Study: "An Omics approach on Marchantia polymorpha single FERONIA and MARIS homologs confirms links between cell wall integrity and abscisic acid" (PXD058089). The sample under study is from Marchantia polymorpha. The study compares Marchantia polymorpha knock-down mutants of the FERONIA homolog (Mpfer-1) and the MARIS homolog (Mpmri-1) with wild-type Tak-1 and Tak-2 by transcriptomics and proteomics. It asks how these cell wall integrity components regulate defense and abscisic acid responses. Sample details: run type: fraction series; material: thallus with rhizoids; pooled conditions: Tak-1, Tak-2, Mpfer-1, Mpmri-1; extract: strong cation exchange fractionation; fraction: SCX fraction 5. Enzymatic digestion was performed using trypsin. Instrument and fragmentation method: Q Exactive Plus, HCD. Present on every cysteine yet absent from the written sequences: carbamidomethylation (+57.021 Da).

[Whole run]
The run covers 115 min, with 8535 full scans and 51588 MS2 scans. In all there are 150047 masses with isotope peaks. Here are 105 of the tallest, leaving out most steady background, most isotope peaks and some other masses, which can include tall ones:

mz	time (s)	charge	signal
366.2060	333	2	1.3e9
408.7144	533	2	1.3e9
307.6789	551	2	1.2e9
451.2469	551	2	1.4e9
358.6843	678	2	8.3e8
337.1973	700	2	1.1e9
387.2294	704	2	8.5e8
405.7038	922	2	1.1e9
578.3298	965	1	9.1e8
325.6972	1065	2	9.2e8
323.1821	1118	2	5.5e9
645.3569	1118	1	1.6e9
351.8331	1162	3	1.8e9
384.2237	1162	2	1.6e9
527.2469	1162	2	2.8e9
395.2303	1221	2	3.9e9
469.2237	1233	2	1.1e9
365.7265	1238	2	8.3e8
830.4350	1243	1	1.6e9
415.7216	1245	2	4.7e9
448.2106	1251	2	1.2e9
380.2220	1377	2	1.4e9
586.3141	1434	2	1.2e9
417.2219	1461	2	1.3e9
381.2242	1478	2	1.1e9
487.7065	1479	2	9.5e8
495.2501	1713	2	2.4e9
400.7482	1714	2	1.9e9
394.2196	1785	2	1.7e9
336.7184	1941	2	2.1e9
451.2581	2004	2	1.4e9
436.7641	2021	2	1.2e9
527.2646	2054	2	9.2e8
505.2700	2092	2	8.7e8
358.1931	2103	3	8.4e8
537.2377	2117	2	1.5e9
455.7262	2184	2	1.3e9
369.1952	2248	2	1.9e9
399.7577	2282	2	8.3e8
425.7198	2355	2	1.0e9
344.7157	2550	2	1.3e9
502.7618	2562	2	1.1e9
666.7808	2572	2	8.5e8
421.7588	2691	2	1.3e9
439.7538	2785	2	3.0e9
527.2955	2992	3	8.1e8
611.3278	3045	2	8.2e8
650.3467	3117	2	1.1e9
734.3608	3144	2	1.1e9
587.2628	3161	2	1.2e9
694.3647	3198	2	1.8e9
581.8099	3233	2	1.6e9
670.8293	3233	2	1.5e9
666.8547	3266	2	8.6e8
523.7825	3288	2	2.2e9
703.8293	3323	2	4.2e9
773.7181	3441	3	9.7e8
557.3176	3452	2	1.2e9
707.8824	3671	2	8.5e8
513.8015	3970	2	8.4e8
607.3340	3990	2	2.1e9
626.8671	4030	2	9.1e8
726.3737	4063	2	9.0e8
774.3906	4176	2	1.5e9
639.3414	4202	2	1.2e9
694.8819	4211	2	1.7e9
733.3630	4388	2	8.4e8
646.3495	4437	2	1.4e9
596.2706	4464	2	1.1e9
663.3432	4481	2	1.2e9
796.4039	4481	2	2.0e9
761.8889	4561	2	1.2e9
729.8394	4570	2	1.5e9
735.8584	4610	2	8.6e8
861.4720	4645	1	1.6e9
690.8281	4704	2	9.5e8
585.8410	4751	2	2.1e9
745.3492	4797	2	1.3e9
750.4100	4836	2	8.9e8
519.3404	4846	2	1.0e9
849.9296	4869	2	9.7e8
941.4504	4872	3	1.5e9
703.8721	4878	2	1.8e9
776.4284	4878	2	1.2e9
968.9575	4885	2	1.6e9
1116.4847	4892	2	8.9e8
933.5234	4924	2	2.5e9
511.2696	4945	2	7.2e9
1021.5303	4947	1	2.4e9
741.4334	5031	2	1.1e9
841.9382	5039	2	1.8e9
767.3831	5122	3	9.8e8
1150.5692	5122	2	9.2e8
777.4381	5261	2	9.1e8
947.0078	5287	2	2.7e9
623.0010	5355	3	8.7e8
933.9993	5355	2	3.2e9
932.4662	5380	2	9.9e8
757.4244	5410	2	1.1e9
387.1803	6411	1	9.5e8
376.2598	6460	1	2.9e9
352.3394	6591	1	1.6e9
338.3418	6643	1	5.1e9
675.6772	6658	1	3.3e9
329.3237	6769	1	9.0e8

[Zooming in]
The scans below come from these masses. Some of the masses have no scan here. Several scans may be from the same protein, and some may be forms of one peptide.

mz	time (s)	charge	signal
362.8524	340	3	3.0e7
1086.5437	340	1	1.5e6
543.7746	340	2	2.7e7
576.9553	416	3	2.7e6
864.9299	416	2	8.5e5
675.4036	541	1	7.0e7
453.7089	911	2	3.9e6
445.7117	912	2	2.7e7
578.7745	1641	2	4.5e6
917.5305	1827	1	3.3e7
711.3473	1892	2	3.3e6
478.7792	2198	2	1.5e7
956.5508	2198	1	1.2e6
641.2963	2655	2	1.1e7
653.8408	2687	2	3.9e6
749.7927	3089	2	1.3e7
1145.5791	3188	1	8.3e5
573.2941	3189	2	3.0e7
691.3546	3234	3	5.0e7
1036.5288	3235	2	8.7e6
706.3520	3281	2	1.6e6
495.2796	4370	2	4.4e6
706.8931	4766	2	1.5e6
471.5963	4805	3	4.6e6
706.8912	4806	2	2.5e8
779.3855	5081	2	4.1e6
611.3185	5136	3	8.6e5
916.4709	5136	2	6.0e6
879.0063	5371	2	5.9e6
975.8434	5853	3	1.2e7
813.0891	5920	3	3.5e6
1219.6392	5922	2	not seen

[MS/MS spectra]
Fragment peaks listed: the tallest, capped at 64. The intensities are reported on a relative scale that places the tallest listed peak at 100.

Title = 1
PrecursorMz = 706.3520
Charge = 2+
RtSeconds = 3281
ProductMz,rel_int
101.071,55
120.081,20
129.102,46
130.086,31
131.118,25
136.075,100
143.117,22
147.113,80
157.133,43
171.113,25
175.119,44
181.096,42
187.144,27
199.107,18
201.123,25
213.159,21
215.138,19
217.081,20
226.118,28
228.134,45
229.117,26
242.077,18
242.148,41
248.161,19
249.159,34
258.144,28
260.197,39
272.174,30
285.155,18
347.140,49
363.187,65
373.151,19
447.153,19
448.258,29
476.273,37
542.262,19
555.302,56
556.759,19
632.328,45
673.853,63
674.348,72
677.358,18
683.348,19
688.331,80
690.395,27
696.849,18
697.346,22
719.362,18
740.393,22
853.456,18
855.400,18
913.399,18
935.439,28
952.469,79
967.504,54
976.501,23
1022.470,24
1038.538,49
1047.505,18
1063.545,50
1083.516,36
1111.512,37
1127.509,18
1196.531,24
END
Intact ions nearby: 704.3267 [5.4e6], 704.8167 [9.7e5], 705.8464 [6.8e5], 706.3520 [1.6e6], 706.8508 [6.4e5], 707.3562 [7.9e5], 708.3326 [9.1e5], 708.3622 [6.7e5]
Leading candidate: M(+15.99)PQANYTILSEK via the M+1 peak (very strong)
From: RBR-type E3 ubiquitin transferase (AXG93_1629s1080, A0A176WDC5)
Ion assignments:
101.071  Imm-Q
129.102  y1-18
130.086  y1-17
136.075  Imm-Y
147.113  y1
181.096  b2-64
258.144  y2-18
363.187  y3
373.151  b3
476.273  y4
632.328  y11^2
690.395  y6
696.849  p-18^2
697.346  p-17^2
853.456  y7
935.439  b8
967.504  y8
1038.538  y9

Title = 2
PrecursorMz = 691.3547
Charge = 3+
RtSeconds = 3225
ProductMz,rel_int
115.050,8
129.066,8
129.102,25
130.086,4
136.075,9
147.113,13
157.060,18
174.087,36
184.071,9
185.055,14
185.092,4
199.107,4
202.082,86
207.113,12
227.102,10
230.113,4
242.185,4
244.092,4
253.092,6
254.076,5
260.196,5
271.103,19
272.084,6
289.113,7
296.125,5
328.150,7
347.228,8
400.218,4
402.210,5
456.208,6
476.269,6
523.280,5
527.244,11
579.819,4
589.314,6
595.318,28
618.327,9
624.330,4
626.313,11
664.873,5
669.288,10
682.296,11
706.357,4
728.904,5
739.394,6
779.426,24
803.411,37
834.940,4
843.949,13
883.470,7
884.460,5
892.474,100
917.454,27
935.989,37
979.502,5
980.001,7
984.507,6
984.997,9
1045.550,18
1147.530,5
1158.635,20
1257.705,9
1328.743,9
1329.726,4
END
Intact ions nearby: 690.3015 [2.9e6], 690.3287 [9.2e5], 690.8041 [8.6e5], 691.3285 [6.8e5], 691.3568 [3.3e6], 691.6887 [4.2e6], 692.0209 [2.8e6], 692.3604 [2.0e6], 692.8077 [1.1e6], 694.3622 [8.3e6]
Leading candidate: NSSPETQAVLKNPTEESLK (very strong)
From: Plasma membrane-associated cation-binding protein 1 (AXG93_4698s1220, A0A176VJD4)
Ion assignments:
129.102  y1-18
130.086  y1-17
147.113  y1
174.087  a2
184.071  b2-18
185.055  b2-17
185.092  SP internal
199.107  PT internal
202.082  b2
227.102  PE internal
230.113  TQ internal
242.185  y2-18
260.196  y2
271.103  b3-18
272.084  b3-17
289.113  b3
328.150  PET internal
347.228  y3
400.218  TQAV internal
402.210  y7^2
456.208  PETQ internal
476.269  y4
523.280  y9^2
527.244  PETQA internal
579.819  y10^2
595.318  y16^3
624.330  y17^3
626.313  b12-18^2
664.873  y12^2
706.357  y6
728.904  y13^2
779.426  y14^2
803.411  y7
834.940  y15-18^2
843.949  y15^2
883.470  y16-18^2
892.474  y16^2
917.454  y8
935.989  y17^2
979.502  y18^2
980.001  y18^2+i
1045.550  y9
1158.635  y10
1257.705  y11
1328.743  y12

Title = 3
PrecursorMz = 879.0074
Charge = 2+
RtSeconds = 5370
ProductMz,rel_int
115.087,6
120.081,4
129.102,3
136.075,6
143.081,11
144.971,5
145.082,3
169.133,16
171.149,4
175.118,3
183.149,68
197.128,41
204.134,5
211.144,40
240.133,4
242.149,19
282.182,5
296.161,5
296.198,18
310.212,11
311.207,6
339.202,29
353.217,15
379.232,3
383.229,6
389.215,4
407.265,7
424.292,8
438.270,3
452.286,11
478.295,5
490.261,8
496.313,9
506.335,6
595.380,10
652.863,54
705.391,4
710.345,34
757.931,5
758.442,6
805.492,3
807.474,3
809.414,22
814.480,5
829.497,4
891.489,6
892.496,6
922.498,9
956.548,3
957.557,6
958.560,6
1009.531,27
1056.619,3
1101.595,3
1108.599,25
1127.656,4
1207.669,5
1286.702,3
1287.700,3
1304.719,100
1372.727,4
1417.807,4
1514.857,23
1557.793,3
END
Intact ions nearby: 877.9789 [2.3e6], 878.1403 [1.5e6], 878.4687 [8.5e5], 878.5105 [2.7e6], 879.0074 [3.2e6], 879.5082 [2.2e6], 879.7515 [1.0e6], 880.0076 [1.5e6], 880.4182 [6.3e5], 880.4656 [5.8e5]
Leading candidate: AAVPIPVVSLVGYTNAGK via the M+1 peak (very strong)
From: Hflx-type G domain-containing protein (MARPO_0064s0088, A0A2R6WRD5)
Ion assignments:
115.087  a2
129.102  y1-18
136.075  Imm-Y
143.081  b2
169.133  VP-28 internal
183.149  PI-28 internal
197.128  VP internal
204.134  y2
211.144  PI internal
242.149  b3
296.198  PVV internal
310.212  VPI internal
311.207  a4
339.202  b4
383.229  PVVS internal
389.215  y4
407.265  VPIP internal
424.292  a5
452.286  b5
490.261  y5
496.313  PVVSL internal
506.335  PIPVV internal
595.380  PVVSLV internal
652.863  y13^2
710.345  y7
757.931  y15^2
809.414  y8
922.498  y9
1009.531  y10
1108.599  y11
1207.669  y12
1286.702  y13-18
1287.700  y13-17
1304.719  y13
1417.807  y14
1514.857  y15

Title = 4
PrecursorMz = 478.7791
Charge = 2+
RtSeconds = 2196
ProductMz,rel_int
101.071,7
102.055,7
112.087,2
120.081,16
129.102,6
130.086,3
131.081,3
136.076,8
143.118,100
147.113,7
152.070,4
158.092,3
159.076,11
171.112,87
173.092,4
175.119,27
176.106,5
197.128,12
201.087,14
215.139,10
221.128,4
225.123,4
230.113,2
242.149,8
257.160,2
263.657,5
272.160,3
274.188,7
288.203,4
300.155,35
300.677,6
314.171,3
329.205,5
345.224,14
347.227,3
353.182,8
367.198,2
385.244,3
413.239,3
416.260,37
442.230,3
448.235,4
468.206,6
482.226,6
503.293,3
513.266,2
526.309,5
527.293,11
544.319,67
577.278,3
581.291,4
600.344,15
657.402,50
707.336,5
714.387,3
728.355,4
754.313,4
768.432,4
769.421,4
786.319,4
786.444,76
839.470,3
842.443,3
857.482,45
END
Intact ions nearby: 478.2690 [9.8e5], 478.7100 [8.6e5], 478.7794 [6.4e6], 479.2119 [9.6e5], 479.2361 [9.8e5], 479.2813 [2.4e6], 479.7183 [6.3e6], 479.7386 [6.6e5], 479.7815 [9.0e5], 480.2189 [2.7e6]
Leading candidate: VAEIQAAVR (very strong)
From: Hflx-type G domain-containing protein (MARPO_0064s0088, A0A2R6WRD5)
Ion assignments:
101.071  Imm-Q
102.055  Imm-E
112.087  Imm-R-17
143.118  a2
158.092  y1-17
171.112  b2
173.092  AE-28 internal
175.119  y1
201.087  AE internal
242.149  IQ internal
257.160  y2-17
272.160  a3
274.188  y2
300.155  b3
314.171  AEI internal
329.205  y6^2
345.224  y3
385.244  a4
413.239  b4
416.260  y4
442.230  AEIQ internal
527.293  y5-17
544.319  y5
657.402  y6
768.432  y7-18
769.421  y7-17
786.444  y7
839.470  y8-18
857.482  y8

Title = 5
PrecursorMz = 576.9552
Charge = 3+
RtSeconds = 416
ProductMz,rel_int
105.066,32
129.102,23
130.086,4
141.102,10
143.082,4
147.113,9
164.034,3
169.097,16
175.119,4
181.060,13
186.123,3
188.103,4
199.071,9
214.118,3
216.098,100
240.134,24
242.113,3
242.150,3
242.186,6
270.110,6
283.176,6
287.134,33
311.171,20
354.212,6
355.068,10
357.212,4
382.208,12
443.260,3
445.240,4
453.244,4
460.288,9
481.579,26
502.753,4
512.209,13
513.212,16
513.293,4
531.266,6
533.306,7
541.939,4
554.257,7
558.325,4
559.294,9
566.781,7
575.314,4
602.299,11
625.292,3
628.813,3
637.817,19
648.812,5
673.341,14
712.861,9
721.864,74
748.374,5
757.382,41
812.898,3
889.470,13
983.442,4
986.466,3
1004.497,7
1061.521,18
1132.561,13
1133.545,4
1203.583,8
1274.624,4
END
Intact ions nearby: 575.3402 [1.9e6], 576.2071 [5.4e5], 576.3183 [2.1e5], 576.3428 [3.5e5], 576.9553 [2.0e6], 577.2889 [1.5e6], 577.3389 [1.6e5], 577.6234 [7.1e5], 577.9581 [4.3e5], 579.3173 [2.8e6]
Leading candidate: SQAPAAAAGN(+0.98)GEKDQGKK (very strong)
From: N-acetyltransferase domain-containing protein (AXG93_1040s1200, A0A176VI34)
Ion assignments:
129.102  y1-18
130.086  y1-17
141.102  AP-28 internal
143.082  AA internal
147.113  y1
169.097  AP internal
186.123  GK internal
188.103  a2
199.071  b2-17
214.118  AAA internal
216.098  b2
240.134  APA internal
270.110  b3-17
287.134  b3
311.171  APAA internal
382.208  PAAAA internal
443.260  y4-17
445.240  y8^2
460.288  y4
481.579  y15^3
502.753  y9^2
531.266  y10^2
566.781  y11^2
575.314  y5
602.299  y12^2
628.813  y13-18^2
637.817  y13^2
673.341  y14^2
712.861  y15-18^2
721.864  y15^2
748.374  y16-18^2
757.382  y16^2
812.898  y17-17^2
889.470  y8
1004.497  y9
1061.521  y10
1132.561  y11
1203.583  y12
1274.624  y13

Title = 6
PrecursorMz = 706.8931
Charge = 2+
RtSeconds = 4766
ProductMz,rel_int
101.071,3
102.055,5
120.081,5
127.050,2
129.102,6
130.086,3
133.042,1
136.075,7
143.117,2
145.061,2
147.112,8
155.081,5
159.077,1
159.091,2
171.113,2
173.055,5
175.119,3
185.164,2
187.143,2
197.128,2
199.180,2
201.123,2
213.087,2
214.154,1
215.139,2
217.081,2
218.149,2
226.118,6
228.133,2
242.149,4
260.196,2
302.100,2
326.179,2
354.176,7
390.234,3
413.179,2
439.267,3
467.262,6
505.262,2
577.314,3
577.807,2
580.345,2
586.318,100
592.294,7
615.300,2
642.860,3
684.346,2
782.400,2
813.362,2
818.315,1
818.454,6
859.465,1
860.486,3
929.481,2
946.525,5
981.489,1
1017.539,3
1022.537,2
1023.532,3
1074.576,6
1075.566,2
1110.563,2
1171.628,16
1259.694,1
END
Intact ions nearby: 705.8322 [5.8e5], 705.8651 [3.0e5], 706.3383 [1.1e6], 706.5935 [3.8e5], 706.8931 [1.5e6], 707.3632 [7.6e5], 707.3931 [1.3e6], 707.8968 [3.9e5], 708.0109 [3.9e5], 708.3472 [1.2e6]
Leading candidate: AGIPGAQLLSDATAK (very strong)
From: Plasma membrane-associated cation-binding protein 1 (AXG93_4698s1220, A0A176VJD4)
Ion assignments:
101.071  a2
129.102  y1-18
130.086  y1-17
143.117  GI-28 internal
147.112  y1
155.081  PG internal
171.113  GI internal
201.123  y2-17
214.154  a3
218.149  y2
226.118  PGA internal
242.149  b3
354.176  PGAQ internal
390.234  y4
439.267  a6
467.262  b6
505.262  y5
577.807  y12-17^2
580.345  PGAQLL internal
586.318  y12^2
592.294  y6
642.860  y13^2
818.454  y8
946.525  y9
1074.576  y11
1171.628  y12

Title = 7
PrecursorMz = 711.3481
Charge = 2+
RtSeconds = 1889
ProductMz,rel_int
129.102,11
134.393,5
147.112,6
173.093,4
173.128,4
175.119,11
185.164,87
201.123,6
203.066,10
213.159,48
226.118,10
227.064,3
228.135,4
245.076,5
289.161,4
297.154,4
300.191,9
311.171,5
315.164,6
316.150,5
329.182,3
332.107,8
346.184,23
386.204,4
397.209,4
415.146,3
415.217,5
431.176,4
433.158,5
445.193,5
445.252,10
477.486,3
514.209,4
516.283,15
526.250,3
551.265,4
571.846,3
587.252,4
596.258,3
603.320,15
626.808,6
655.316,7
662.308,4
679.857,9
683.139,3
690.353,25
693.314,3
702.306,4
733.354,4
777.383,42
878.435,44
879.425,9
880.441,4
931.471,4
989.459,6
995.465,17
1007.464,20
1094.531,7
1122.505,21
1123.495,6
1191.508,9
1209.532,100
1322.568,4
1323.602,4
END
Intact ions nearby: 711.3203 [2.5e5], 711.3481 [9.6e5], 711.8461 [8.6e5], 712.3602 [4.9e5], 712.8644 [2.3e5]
Leading candidate: VLSDETSSSAVGNR (very strong)
From: Hflx-type G domain-containing protein (MARPO_0064s0088, A0A2R6WRD5)
Ion assignments:
173.128  LS-28 internal
175.119  y1
185.164  a2
201.123  LS internal
203.066  SD internal
213.159  b2
227.064  DE-18 internal
228.135  AVG internal
245.076  DE internal
289.161  y2
300.191  b3
315.164  SAVG internal
316.150  LSD internal
332.107  SDE internal
346.184  y3
397.209  b4-18
415.217  b4
433.158  SDET internal
445.193  LSDE internal
445.252  y4
516.283  y5
526.250  b5-18
596.258  y12-18^2
603.320  y6
690.353  y7
777.383  y8
878.435  y9
989.459  y10-18
1007.464  y10
1122.505  y11
1209.532  y12

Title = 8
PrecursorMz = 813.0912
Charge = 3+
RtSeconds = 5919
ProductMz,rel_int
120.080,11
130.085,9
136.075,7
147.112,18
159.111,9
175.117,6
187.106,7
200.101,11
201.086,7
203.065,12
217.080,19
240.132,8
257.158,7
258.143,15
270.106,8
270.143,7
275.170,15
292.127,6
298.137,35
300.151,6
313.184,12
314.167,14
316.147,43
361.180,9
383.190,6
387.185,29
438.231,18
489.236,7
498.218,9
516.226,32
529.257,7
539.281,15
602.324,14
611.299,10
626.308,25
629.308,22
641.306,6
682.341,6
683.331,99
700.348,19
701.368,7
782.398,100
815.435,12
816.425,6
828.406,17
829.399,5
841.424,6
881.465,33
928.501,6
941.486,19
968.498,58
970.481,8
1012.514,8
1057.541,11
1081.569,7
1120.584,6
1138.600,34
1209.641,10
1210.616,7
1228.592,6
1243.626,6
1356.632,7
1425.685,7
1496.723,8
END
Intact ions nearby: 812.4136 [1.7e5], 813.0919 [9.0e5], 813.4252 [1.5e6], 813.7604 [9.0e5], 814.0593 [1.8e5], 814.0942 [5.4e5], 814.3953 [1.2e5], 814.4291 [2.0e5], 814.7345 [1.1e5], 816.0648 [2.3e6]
Leading candidate: DSLAELAQLADTAGLSVVGSTYQK (strong)
From: Hflx-type G domain-containing protein (MARPO_0064s0088, A0A2R6WRD5)
Ion assignments:
130.085  y1-17
136.075  Imm-Y
147.112  y1
159.111  SV-28 internal
187.106  SV internal
200.101  AQ internal
201.086  AE internal
203.065  b2
217.080  DT internal
257.158  y2-18
258.143  y2-17
270.143  y4^2
275.170  y2
292.127  YQ internal
298.137  b3-18
300.151  LAD internal
313.184  LAQ internal
314.167  LAE internal
316.147  b3
383.190  y7-17^2
387.185  b4
438.231  y3
498.218  b5-18
516.226  b5
539.281  y4
611.299  b6-18
626.308  y5
629.308  b6
682.341  b7-18
683.331  y6
700.348  b7
782.398  y7
828.406  b8
881.465  y8
941.486  b9
968.498  y9
1012.514  b10
1120.584  y11-18
1138.600  y11
1209.641  y12
1228.592  b12

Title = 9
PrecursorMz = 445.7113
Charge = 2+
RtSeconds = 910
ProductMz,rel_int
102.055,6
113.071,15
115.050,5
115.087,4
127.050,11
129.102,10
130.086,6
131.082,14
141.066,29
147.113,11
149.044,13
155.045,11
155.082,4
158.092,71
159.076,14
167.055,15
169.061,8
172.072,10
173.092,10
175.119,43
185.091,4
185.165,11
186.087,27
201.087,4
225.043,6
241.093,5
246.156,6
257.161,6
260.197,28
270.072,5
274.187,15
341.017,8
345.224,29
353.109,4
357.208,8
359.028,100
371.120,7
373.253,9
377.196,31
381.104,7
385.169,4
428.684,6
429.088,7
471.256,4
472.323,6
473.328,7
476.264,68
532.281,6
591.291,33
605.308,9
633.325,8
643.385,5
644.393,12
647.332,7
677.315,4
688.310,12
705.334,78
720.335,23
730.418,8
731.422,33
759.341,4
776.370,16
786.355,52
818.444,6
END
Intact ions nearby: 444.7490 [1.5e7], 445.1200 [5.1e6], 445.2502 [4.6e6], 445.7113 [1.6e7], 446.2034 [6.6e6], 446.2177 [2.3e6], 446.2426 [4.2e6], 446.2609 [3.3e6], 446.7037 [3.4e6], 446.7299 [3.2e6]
Leading candidate: NANDMAVR (very strong)
From: Rubredoxin-like domain-containing protein (AXG93_17s1050, A0A176VJ97)
Ion assignments:
158.092  a2
169.061  b2-17
175.119  y1
186.087  b2
257.161  y2-17
274.187  y2
345.224  y3
476.264  y4
591.291  y5
688.310  y6-17
705.334  y6
759.341  y7-17
776.370  y7
Probable second peptide in the scan: ASSGNVVVR, charge 2, m/z 444.75; its peaks: b2 159.076, y3 373.253, y4 472.323, y6 643.385, y7 730.418

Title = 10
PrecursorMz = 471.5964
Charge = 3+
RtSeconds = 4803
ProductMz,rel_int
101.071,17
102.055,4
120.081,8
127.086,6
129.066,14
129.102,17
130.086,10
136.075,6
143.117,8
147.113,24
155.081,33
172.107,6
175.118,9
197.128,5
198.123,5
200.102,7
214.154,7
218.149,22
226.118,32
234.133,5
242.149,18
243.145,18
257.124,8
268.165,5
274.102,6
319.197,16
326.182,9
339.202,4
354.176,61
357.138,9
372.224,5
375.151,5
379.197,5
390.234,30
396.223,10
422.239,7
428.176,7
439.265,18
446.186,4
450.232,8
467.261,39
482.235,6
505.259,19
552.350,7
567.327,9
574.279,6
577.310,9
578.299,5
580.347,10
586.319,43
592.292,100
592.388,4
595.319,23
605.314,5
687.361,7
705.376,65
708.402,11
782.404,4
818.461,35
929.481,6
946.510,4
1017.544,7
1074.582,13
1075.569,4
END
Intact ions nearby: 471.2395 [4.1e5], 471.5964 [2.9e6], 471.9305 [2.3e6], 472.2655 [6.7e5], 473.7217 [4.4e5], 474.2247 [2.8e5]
Same neutral mass as scan 6, in a different charge state. Shared peaks include that scan's y2, y4, y5, y6, y8, y9, y11 and y12^2.
Leading candidate: AGIPGAQLLSDATAK (very strong)
From: Plasma membrane-associated cation-binding protein 1 (AXG93_4698s1220, A0A176VJD4)
Ion assignments:
101.071  a2
127.086  PG-28 internal
129.066  b2
129.102  y1-18
130.086  y1-17
147.113  y1
155.081  PG internal
172.107  AQ-28 internal
200.102  AQ internal
214.154  a3
218.149  y2
226.118  PGA internal
242.149  b3
257.124  GAQ internal
268.165  GIP internal
274.102  SDA internal
319.197  y3
339.202  b4
354.176  PGAQ internal
372.224  y4-18
375.151  SDAT internal
390.234  y4
396.223  b5
439.265  a6
467.261  b6
505.259  y5
567.327  a7
574.279  y6-18
577.310  b7-18
580.347  PGAQLL internal
586.319  y12^2
592.292  y6
595.319  b7
687.361  y7-18
705.376  y7
708.402  b8
818.461  y8
946.510  y9
1074.582  y11

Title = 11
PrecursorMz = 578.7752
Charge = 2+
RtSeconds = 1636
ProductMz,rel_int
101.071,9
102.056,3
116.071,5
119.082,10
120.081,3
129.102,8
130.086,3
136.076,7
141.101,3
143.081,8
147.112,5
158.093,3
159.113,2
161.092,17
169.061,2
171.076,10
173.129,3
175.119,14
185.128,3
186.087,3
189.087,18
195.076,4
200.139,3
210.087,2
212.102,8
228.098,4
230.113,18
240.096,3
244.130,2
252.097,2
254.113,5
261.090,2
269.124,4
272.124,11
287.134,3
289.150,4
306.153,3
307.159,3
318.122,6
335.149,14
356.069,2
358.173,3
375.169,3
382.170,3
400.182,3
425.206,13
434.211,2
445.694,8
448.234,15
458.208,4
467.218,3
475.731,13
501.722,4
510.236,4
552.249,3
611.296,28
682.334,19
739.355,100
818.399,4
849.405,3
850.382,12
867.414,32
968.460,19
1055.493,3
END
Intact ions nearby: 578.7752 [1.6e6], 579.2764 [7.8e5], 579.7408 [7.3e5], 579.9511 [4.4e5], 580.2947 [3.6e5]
Leading candidate: TSTQGAYICR (very strong)
From: Rubredoxin-like domain-containing protein (AXG93_17s1050, A0A176VJ97)
Ion assignments:
101.071  Imm-Q
136.076  Imm-Y
158.093  y1-17
161.092  a2
171.076  b2-18
175.119  y1
186.087  QG internal
189.087  b2
212.102  TQ-18 internal
230.113  TQ internal
269.124  TQG-18 internal
272.124  b3-18
287.134  TQG internal
318.122  y2-17
335.149  y2
358.173  TQGA internal
400.182  b4-18
434.211  y7^2
448.234  y3
475.731  y8-18^2
611.296  y4
682.334  y5
739.355  y6
850.382  y7-17
867.414  y7
968.460  y8
1055.493  y9

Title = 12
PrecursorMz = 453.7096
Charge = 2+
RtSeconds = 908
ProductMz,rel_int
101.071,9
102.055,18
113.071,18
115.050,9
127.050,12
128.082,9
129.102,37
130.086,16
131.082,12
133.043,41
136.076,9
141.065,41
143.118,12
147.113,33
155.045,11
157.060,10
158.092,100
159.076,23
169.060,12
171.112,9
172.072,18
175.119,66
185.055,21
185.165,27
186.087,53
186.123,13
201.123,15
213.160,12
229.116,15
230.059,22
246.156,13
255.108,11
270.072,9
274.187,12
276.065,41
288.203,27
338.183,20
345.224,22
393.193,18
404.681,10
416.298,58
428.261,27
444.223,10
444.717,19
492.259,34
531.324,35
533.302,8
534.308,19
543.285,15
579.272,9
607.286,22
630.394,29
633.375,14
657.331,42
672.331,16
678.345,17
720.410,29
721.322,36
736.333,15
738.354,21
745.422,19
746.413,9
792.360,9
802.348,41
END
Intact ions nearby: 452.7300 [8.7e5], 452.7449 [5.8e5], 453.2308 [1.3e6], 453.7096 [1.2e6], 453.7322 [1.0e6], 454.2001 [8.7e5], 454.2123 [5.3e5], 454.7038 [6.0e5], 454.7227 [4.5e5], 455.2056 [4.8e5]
Relative to scan 9, this peptide measures about 16.00 Da heavier. Shared peaks include that scan's b2, y1, y2 and y3. Moved by the same mass: that scan's y4 to 492.259, y5 to 607.286, y6 to 721.322, y7 to 792.360.
Leading candidate: NANDM(+15.99)AVR (very strong)
From: Rubredoxin-like domain-containing protein (AXG93_17s1050, A0A176VJ97)
Ion assignments:
158.092  a2
169.060  b2-17
175.119  y1
186.087  b2
274.187  y2
345.224  y3
428.261  y4-64
492.259  y4
543.285  y5-64
607.286  y5
657.331  y6-64
721.322  y6
792.360  y7

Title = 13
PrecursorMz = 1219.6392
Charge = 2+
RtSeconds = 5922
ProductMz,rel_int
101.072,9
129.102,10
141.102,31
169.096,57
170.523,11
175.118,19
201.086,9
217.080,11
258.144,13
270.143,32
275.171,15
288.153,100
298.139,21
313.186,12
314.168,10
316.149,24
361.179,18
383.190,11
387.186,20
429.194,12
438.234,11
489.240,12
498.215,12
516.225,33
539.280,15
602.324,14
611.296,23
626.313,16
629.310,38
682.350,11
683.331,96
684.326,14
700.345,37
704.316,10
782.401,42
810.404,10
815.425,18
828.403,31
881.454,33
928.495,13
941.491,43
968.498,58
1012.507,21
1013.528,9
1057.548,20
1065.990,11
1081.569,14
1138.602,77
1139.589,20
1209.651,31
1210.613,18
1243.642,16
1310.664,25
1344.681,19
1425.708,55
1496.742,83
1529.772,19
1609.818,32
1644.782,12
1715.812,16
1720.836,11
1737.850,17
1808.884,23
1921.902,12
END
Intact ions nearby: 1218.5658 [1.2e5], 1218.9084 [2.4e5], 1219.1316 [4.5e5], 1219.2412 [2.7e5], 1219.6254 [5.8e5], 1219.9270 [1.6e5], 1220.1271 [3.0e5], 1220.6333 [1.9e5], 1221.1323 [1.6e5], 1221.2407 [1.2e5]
Leading candidate: DSLAELAQLADTAGLSVVGSTYQK via the M+1 peak (strong)
From: Hflx-type G domain-containing protein (MARPO_0064s0088, A0A2R6WRD5)
Ion assignments:
101.072  Imm-Q
129.102  y1-18
201.086  AE internal
217.080  DT internal
258.144  y2-17
275.171  y2
288.153  a3
298.139  b3-18
313.186  LAQ internal
314.168  LAE internal
316.149  b3
387.186  b4
438.234  y3
498.215  b5-18
516.225  b5
539.280  y4
611.296  b6-18
626.313  y5
629.310  b6
683.331  y6
700.345  b7
782.401  y7
810.404  b8-18
828.403  b8
881.454  y8
941.491  b9
968.498  y9
1012.507  b10
1081.569  y10
1138.602  y11
1209.651  y12
1210.613  p-17^2
1310.664  y13
1425.708  y14
1496.742  y15
1609.818  y16
1720.836  y17-17
1737.850  b18-17

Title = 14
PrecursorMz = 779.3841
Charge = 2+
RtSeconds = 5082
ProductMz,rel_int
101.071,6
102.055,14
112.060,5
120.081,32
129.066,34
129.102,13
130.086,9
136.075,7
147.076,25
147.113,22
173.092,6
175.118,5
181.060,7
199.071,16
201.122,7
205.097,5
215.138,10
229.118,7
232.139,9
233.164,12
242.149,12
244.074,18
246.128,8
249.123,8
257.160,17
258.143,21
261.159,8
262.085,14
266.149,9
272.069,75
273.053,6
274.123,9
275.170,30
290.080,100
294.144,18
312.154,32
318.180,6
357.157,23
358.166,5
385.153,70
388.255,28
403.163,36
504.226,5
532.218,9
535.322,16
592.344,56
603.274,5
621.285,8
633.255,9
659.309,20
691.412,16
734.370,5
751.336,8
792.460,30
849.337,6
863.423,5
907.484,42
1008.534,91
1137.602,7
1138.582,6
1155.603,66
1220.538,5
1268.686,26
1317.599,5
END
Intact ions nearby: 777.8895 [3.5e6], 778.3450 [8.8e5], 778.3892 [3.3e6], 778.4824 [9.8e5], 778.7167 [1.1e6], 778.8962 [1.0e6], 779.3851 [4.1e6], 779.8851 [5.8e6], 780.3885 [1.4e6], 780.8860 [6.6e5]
Leading candidate: ECLFTDTVGFIQK (very strong)
From: Hflx-type G domain-containing protein (MARPO_0064s0088, A0A2R6WRD5)
Ion assignments:
101.071  Imm-Q
102.055  a1
120.081  Imm-F
129.102  y1-18
130.086  y1-17
147.113  y1
201.122  TV internal
205.097  GF internal
233.164  LF-28 internal
242.149  IQ internal
246.128  CL-28 internal
249.123  FT internal
257.160  y2-18
258.143  y2-17
261.159  LF internal
262.085  a2
272.069  b2-18
274.123  CL internal
275.170  y2
290.080  b2
318.180  GFI internal
385.153  b3-18
388.255  y3
403.163  b3
532.218  b4-18
535.322  y4
592.344  y5
691.412  y6
792.460  y7
849.337  b7-18
907.484  y8
1008.534  y9
1138.582  y10-17
1155.603  y10
1268.686  y11

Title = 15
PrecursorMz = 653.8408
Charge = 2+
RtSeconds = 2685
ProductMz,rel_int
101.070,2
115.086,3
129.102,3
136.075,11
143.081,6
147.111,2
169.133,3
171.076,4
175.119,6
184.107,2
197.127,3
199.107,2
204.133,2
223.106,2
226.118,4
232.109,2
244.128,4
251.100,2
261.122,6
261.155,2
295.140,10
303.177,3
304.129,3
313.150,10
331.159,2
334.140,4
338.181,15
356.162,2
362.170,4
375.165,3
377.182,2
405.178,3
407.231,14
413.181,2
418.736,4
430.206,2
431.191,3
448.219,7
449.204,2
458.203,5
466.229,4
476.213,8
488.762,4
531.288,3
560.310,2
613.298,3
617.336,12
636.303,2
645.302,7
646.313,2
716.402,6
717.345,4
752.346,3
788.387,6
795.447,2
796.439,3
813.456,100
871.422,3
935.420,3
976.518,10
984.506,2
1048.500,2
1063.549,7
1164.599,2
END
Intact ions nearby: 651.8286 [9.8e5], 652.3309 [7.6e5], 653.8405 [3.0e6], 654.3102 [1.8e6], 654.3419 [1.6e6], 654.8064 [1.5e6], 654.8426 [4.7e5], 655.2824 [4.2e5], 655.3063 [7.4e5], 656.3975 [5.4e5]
Leading candidate: AATSYPVGGSLQR (very strong)
From: Pentacotripeptide-repeat region of PRORP domain-containing protein (AXG93_4685s1040, A0A176WLW2)
Ion assignments:
101.070  Imm-Q
115.086  a2
136.075  Imm-Y
143.081  b2
169.133  PV-28 internal
175.119  y1
197.127  PV internal
223.106  SY-28 internal
226.118  b3-18
244.128  b3
251.100  SY internal
261.122  YP internal
303.177  y2
313.150  b4-18
331.159  b4
407.231  y8^2
449.204  TSYP internal
476.213  b5-18
488.762  y9^2
560.310  y5
617.336  y6
716.402  y7
795.447  y8-18
813.456  y8
976.518  y9
1063.549  y10
1164.599  y11

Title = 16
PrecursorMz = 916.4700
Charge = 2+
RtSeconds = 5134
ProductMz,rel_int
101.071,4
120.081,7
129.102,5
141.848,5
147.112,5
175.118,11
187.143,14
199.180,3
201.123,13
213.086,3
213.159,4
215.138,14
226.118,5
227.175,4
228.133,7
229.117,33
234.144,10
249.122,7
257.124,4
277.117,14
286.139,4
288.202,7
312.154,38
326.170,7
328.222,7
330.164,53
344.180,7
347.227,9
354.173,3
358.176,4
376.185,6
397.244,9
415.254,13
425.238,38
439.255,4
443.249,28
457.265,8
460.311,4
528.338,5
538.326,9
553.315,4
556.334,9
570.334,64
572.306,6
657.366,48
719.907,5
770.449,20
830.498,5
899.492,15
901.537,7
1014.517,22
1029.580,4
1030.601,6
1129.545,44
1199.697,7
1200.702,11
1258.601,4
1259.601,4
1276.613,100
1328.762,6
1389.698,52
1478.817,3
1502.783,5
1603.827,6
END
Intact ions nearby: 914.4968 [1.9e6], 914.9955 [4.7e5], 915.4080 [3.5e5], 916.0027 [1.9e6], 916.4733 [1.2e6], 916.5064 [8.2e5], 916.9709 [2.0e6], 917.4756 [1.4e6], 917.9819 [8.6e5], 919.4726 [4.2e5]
Leading candidate: VETIIFDDELSPGQLR (strong)
From: Hflx-type G domain-containing protein (MARPO_0064s0088, A0A2R6WRD5)
Ion assignments:
101.071  Imm-Q
120.081  Imm-F
175.118  y1
187.143  TI-28 internal
199.180  II-28 internal
201.123  a2
215.138  TI internal
227.175  II internal
229.117  b2
288.202  y2
312.154  b3-18
326.170  ETI-18 internal
328.222  TII internal
330.164  b3
344.180  ETI internal
415.254  a4
425.238  b4-18
443.249  b4
457.265  ETII internal
528.338  a5
538.326  b5-18
556.334  b5
570.334  y5
657.366  y6
770.449  y7
899.492  y8
1014.517  y9
1129.545  y10
1258.601  y11-18
1259.601  y11-18+i
1276.613  y11
1389.698  y12
1502.783  y13
1603.827  y14
Probable second peptide in the scan: EFVQQGLQAGELAIISK, charge 2, m/z 916.00; its peaks: y1 147.112, y2 234.144, b2 277.117, y3 347.227, b3 376.185, y4 460.311, y8 830.498, y9 901.537, y12 1199.697

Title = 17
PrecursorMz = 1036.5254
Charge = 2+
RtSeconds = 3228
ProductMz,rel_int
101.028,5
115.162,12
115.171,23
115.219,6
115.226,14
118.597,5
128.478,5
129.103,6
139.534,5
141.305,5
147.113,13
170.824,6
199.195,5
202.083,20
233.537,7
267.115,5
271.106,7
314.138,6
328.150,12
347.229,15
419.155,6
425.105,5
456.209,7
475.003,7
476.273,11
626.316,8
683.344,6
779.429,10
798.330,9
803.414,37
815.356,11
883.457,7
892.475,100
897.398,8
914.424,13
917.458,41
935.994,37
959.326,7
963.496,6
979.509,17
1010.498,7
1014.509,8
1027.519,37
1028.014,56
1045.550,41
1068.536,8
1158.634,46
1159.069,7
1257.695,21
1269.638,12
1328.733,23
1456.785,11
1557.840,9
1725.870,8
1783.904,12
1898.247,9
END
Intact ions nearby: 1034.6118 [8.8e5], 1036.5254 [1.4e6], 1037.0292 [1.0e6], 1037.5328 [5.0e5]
Same neutral mass as scan 2, in a different charge state and at about the same time. Shared peaks include that scan's y9, y10, y11, y12, y14^2, y16^2, y17^2 and y18^2.
Leading candidate: NSSPETQAVLKNPTEESLK (very strong)
From: Plasma membrane-associated cation-binding protein 1 (AXG93_4698s1220, A0A176VJD4)
Ion assignments:
129.103  y1-18
147.113  y1
202.083  b2
271.106  b3-18
328.150  PET internal
347.229  y3
456.209  PETQ internal
476.273  y4
626.316  b12-18^2
779.429  y14^2
798.330  b8-17
803.414  y7
815.356  b8
883.457  y16-18^2
892.475  y16^2
897.398  b9-17
914.424  b9
917.458  y8
935.994  y17^2
979.509  y18^2
1027.519  b10
1028.014  p-17^2
1045.550  y9
1158.634  y10
1257.695  y11
1269.638  b12
1328.733  y12
1456.785  y13
1557.840  y14

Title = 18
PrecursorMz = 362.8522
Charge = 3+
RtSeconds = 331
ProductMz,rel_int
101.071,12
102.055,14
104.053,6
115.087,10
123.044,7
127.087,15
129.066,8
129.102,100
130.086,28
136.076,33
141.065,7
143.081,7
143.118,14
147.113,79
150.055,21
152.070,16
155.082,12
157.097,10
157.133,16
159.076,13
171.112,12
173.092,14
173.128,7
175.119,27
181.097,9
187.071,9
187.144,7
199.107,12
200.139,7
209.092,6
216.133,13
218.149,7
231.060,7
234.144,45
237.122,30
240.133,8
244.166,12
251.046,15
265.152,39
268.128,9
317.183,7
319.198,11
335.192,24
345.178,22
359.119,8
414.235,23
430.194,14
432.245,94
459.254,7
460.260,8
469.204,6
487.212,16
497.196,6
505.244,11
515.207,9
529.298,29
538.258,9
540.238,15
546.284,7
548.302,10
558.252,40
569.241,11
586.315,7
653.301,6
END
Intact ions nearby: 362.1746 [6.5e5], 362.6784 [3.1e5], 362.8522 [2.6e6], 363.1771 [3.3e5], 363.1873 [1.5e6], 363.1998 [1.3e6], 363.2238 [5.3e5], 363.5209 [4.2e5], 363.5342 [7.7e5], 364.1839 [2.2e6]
Leading candidate: AKDDAGPPTSK (very strong)
From: N-acetyltransferase domain-containing protein (AXG93_1040s1200, A0A176VI34)
Ion assignments:
101.071  AG-28 internal
127.087  GP-28 internal
129.066  AG internal
129.102  y1-18
130.086  y1-17
147.113  y1
155.082  GP internal
159.076  DA-28 internal
171.112  PT-28 internal
181.097  PT-18 internal
187.071  DA internal
199.107  PT internal
200.139  b2
216.133  y2-18
231.060  DD internal
234.144  y2
265.152  y5^2
317.183  y3-18
335.192  y3
359.119  DDAG internal
414.235  y4-18
430.194  b4
432.245  y4
529.298  y5
540.238  b6-18
558.252  b6
586.315  y6

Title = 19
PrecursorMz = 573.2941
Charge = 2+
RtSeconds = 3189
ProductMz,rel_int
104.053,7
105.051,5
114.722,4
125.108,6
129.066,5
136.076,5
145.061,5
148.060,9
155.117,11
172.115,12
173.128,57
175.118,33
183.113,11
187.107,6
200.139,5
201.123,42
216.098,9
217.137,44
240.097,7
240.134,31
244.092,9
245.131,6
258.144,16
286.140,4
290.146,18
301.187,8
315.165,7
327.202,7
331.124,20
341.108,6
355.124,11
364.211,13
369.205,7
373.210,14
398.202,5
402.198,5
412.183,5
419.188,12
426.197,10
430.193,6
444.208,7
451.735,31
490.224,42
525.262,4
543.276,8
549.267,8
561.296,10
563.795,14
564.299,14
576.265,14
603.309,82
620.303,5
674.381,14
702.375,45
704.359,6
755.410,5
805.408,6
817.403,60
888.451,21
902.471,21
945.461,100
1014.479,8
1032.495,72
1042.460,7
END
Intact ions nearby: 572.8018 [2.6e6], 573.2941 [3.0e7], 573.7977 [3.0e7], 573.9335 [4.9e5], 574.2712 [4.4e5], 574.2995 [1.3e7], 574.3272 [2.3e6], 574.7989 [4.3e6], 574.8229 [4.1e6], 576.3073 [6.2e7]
Leading candidate: LSGADVLAEDR (very strong)
From: Hflx-type G domain-containing protein (MARPO_0064s0088, A0A2R6WRD5)
Ion assignments:
129.066  GA internal
145.061  SG internal
173.128  a2
175.118  y1
183.113  b2-18
201.123  b2
216.098  SGA internal
240.134  b3-18
244.092  GAD internal
258.144  b3
286.140  ADV internal
290.146  y2
331.124  SGAD internal
419.188  y3
426.197  b5-18
444.208  b5
490.224  y4
525.262  b6-18
543.276  b6
603.309  y5
702.375  y6
817.403  y7
945.461  y9
1014.479  y10-18
1032.495  y10

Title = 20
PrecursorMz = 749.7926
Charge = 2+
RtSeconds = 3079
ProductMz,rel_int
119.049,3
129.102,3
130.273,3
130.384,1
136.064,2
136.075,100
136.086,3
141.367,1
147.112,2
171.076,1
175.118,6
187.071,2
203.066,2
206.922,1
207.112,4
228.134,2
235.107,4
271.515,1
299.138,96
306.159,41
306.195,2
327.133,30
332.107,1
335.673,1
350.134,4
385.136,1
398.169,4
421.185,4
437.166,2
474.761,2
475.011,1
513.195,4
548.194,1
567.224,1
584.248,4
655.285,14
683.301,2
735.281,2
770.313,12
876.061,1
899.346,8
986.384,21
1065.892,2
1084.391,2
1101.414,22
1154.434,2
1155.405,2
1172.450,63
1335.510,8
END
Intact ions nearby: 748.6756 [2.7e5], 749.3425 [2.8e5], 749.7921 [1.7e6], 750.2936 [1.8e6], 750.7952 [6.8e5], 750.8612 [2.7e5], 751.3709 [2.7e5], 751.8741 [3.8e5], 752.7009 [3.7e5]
Leading candidate: YYADSEDAYDMR (very strong)
From: N-acetyltransferase domain-containing protein (AXG93_1040s1200, A0A176VI34)
Ion assignments:
136.075  Imm-Y
175.118  y1
187.071  AD internal
203.066  DS internal
207.112  YA-28 internal
235.107  YA internal
299.138  a2
306.159  y2
327.133  b2
332.107  DSE internal
350.134  YAD internal
398.169  b3
421.185  y3
437.166  YADS internal
513.195  b4
567.224  y4-17
584.248  y4
655.285  y5
770.313  y6
899.346  y7
986.384  y8
1084.391  y9-17
1101.414  y9
1154.434  y10-18
1172.450  y10
1335.510  y11

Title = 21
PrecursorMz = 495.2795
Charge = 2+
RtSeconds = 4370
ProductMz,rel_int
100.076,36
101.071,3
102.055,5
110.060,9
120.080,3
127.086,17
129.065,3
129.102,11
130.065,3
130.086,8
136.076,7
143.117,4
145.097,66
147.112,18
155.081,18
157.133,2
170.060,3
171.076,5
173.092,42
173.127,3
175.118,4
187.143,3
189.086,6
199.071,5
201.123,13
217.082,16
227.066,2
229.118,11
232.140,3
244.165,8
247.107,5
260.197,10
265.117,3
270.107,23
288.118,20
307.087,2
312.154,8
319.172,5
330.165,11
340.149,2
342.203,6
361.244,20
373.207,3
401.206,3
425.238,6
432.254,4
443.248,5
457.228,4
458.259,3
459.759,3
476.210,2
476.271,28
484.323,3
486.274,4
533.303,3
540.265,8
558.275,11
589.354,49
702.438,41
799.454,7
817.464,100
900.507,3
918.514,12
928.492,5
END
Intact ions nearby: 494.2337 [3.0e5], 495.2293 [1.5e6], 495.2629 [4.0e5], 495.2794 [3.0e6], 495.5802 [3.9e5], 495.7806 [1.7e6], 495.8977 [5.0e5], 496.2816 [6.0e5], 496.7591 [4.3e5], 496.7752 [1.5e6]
Leading candidate: ATDLLDTLK (very strong)
From: Pentacotripeptide-repeat region of PRORP domain-containing protein (AXG93_4685s1040, A0A176WLW2)
Ion assignments:
129.102  y1-18
130.086  y1-17
145.097  a2
147.112  y1
155.081  b2-18
173.092  b2
189.086  TD-28 internal
199.071  TD-18 internal
201.123  DL-28 internal
217.082  TD internal
229.118  DL internal
260.197  y2
270.107  b3-18
288.118  b3
312.154  TDL-18 internal
330.165  TDL internal
342.203  DLL internal
361.244  y3
373.207  a4
401.206  b4
443.248  TDLL internal
457.228  DLLD internal
458.259  y4-18
459.759  y8^2
476.271  y4
486.274  p-18^2
589.354  y5
702.438  y6
799.454  y7-18
817.464  y7
900.507  y8-18
918.514  y8

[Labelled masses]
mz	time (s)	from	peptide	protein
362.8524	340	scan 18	AKDDAGPPTSK	N-acetyltransferase domain-containing protein (A0A176VI34)
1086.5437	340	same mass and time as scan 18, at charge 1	AKDDAGPPTSK	N-acetyltransferase domain-containing protein (A0A176VI34)
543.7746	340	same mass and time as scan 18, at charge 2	AKDDAGPPTSK	N-acetyltransferase domain-containing protein (A0A176VI34)
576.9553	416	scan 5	SQAPAAAAGN(+0.98)GEKDQGKK	N-acetyltransferase domain-containing protein (A0A176VI34)
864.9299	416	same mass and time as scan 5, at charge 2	SQAPAAAAGN(+0.98)GEKDQGKK	N-acetyltransferase domain-containing protein (A0A176VI34)
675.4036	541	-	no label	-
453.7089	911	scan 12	NANDM(+15.99)AVR	Rubredoxin-like domain-containing protein (A0A176VJ97)
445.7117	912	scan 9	NANDMAVR	Rubredoxin-like domain-containing protein (A0A176VJ97)
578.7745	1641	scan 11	TSTQGAYICR	Rubredoxin-like domain-containing protein (A0A176VJ97)
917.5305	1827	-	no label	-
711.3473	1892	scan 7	VLSDETSSSAVGNR	Hflx-type G domain-containing protein (A0A2R6WRD5)
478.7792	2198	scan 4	VAEIQAAVR	Hflx-type G domain-containing protein (A0A2R6WRD5)
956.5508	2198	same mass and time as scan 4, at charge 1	VAEIQAAVR	Hflx-type G domain-containing protein (A0A2R6WRD5)
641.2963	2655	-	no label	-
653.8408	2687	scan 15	AATSYPVGGSLQR	Pentacotripeptide-repeat region of PRORP domain-containing protein (A0A176WLW2)
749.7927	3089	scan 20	YYADSEDAYDMR	N-acetyltransferase domain-containing protein (A0A176VI34)
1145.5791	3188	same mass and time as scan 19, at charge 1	LSGADVLAEDR	Hflx-type G domain-containing protein (A0A2R6WRD5)
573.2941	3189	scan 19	LSGADVLAEDR	Hflx-type G domain-containing protein (A0A2R6WRD5)
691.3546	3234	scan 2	NSSPETQAVLKNPTEESLK	Plasma membrane-associated cation-binding protein 1 (A0A176VJD4)
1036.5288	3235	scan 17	NSSPETQAVLKNPTEESLK	Plasma membrane-associated cation-binding protein 1 (A0A176VJD4)
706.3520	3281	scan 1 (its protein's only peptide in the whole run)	M(+15.99)PQANYTILSEK via the M+1 peak	RBR-type E3 ubiquitin transferase (A0A176WDC5) (rests on one peptide)
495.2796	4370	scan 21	ATDLLDTLK	Pentacotripeptide-repeat region of PRORP domain-containing protein (A0A176WLW2)
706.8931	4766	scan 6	AGIPGAQLLSDATAK	Plasma membrane-associated cation-binding protein 1 (A0A176VJD4)
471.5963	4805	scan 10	AGIPGAQLLSDATAK	Plasma membrane-associated cation-binding protein 1 (A0A176VJD4)
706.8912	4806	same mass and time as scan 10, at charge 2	AGIPGAQLLSDATAK	Plasma membrane-associated cation-binding protein 1 (A0A176VJD4)
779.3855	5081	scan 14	ECLFTDTVGFIQK	Hflx-type G domain-containing protein (A0A2R6WRD5)
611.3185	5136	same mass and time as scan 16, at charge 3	VETIIFDDELSPGQLR	Hflx-type G domain-containing protein (A0A2R6WRD5)
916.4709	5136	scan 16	VETIIFDDELSPGQLR	Hflx-type G domain-containing protein (A0A2R6WRD5)
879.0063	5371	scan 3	AAVPIPVVSLVGYTNAGK via the M+1 peak	Hflx-type G domain-containing protein (A0A2R6WRD5)
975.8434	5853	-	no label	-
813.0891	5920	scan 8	DSLAELAQLADTAGLSVVGSTYQK	Hflx-type G domain-containing protein (A0A2R6WRD5)
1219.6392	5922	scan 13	DSLAELAQLADTAGLSVVGSTYQK via the M+1 peak	Hflx-type G domain-containing protein (A0A2R6WRD5)

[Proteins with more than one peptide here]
- Scans 2, 6, 10 and 17: 2 peptides of Plasma membrane-associated cation-binding protein 1 (AXG93_4698s1220, A0A176VJD4). These scans cover residues 59-77 and 93-107 of its 267 residues.
- Scans 3, 4, 7, 8, 13, 14, 16 and 19: 7 peptides of Hflx-type G domain-containing protein (MARPO_0064s0088, A0A2R6WRD5). These scans cover residues 117-130, 262-285, 300-308, 312-327, 431-448, 455-465 and 484-496 of its 658 residues.
- Scans 5, 18 and 20: 3 peptides of N-acetyltransferase domain-containing protein (AXG93_1040s1200, A0A176VI34). These scans cover residues 212-223, 265-275 and 282-299 of its 314 residues.
- Scans 9, 11 and 12: 2 peptides of Rubredoxin-like domain-containing protein (AXG93_17s1050, A0A176VJ97). These scans cover residues 74-83 and 124-131 of its 445 residues.
- Scans 15 and 21: 2 peptides of Pentacotripeptide-repeat region of PRORP domain-containing protein (AXG93_4685s1040, A0A176WLW2). These scans cover residues 138-150 and 715-723 of its 892 residues.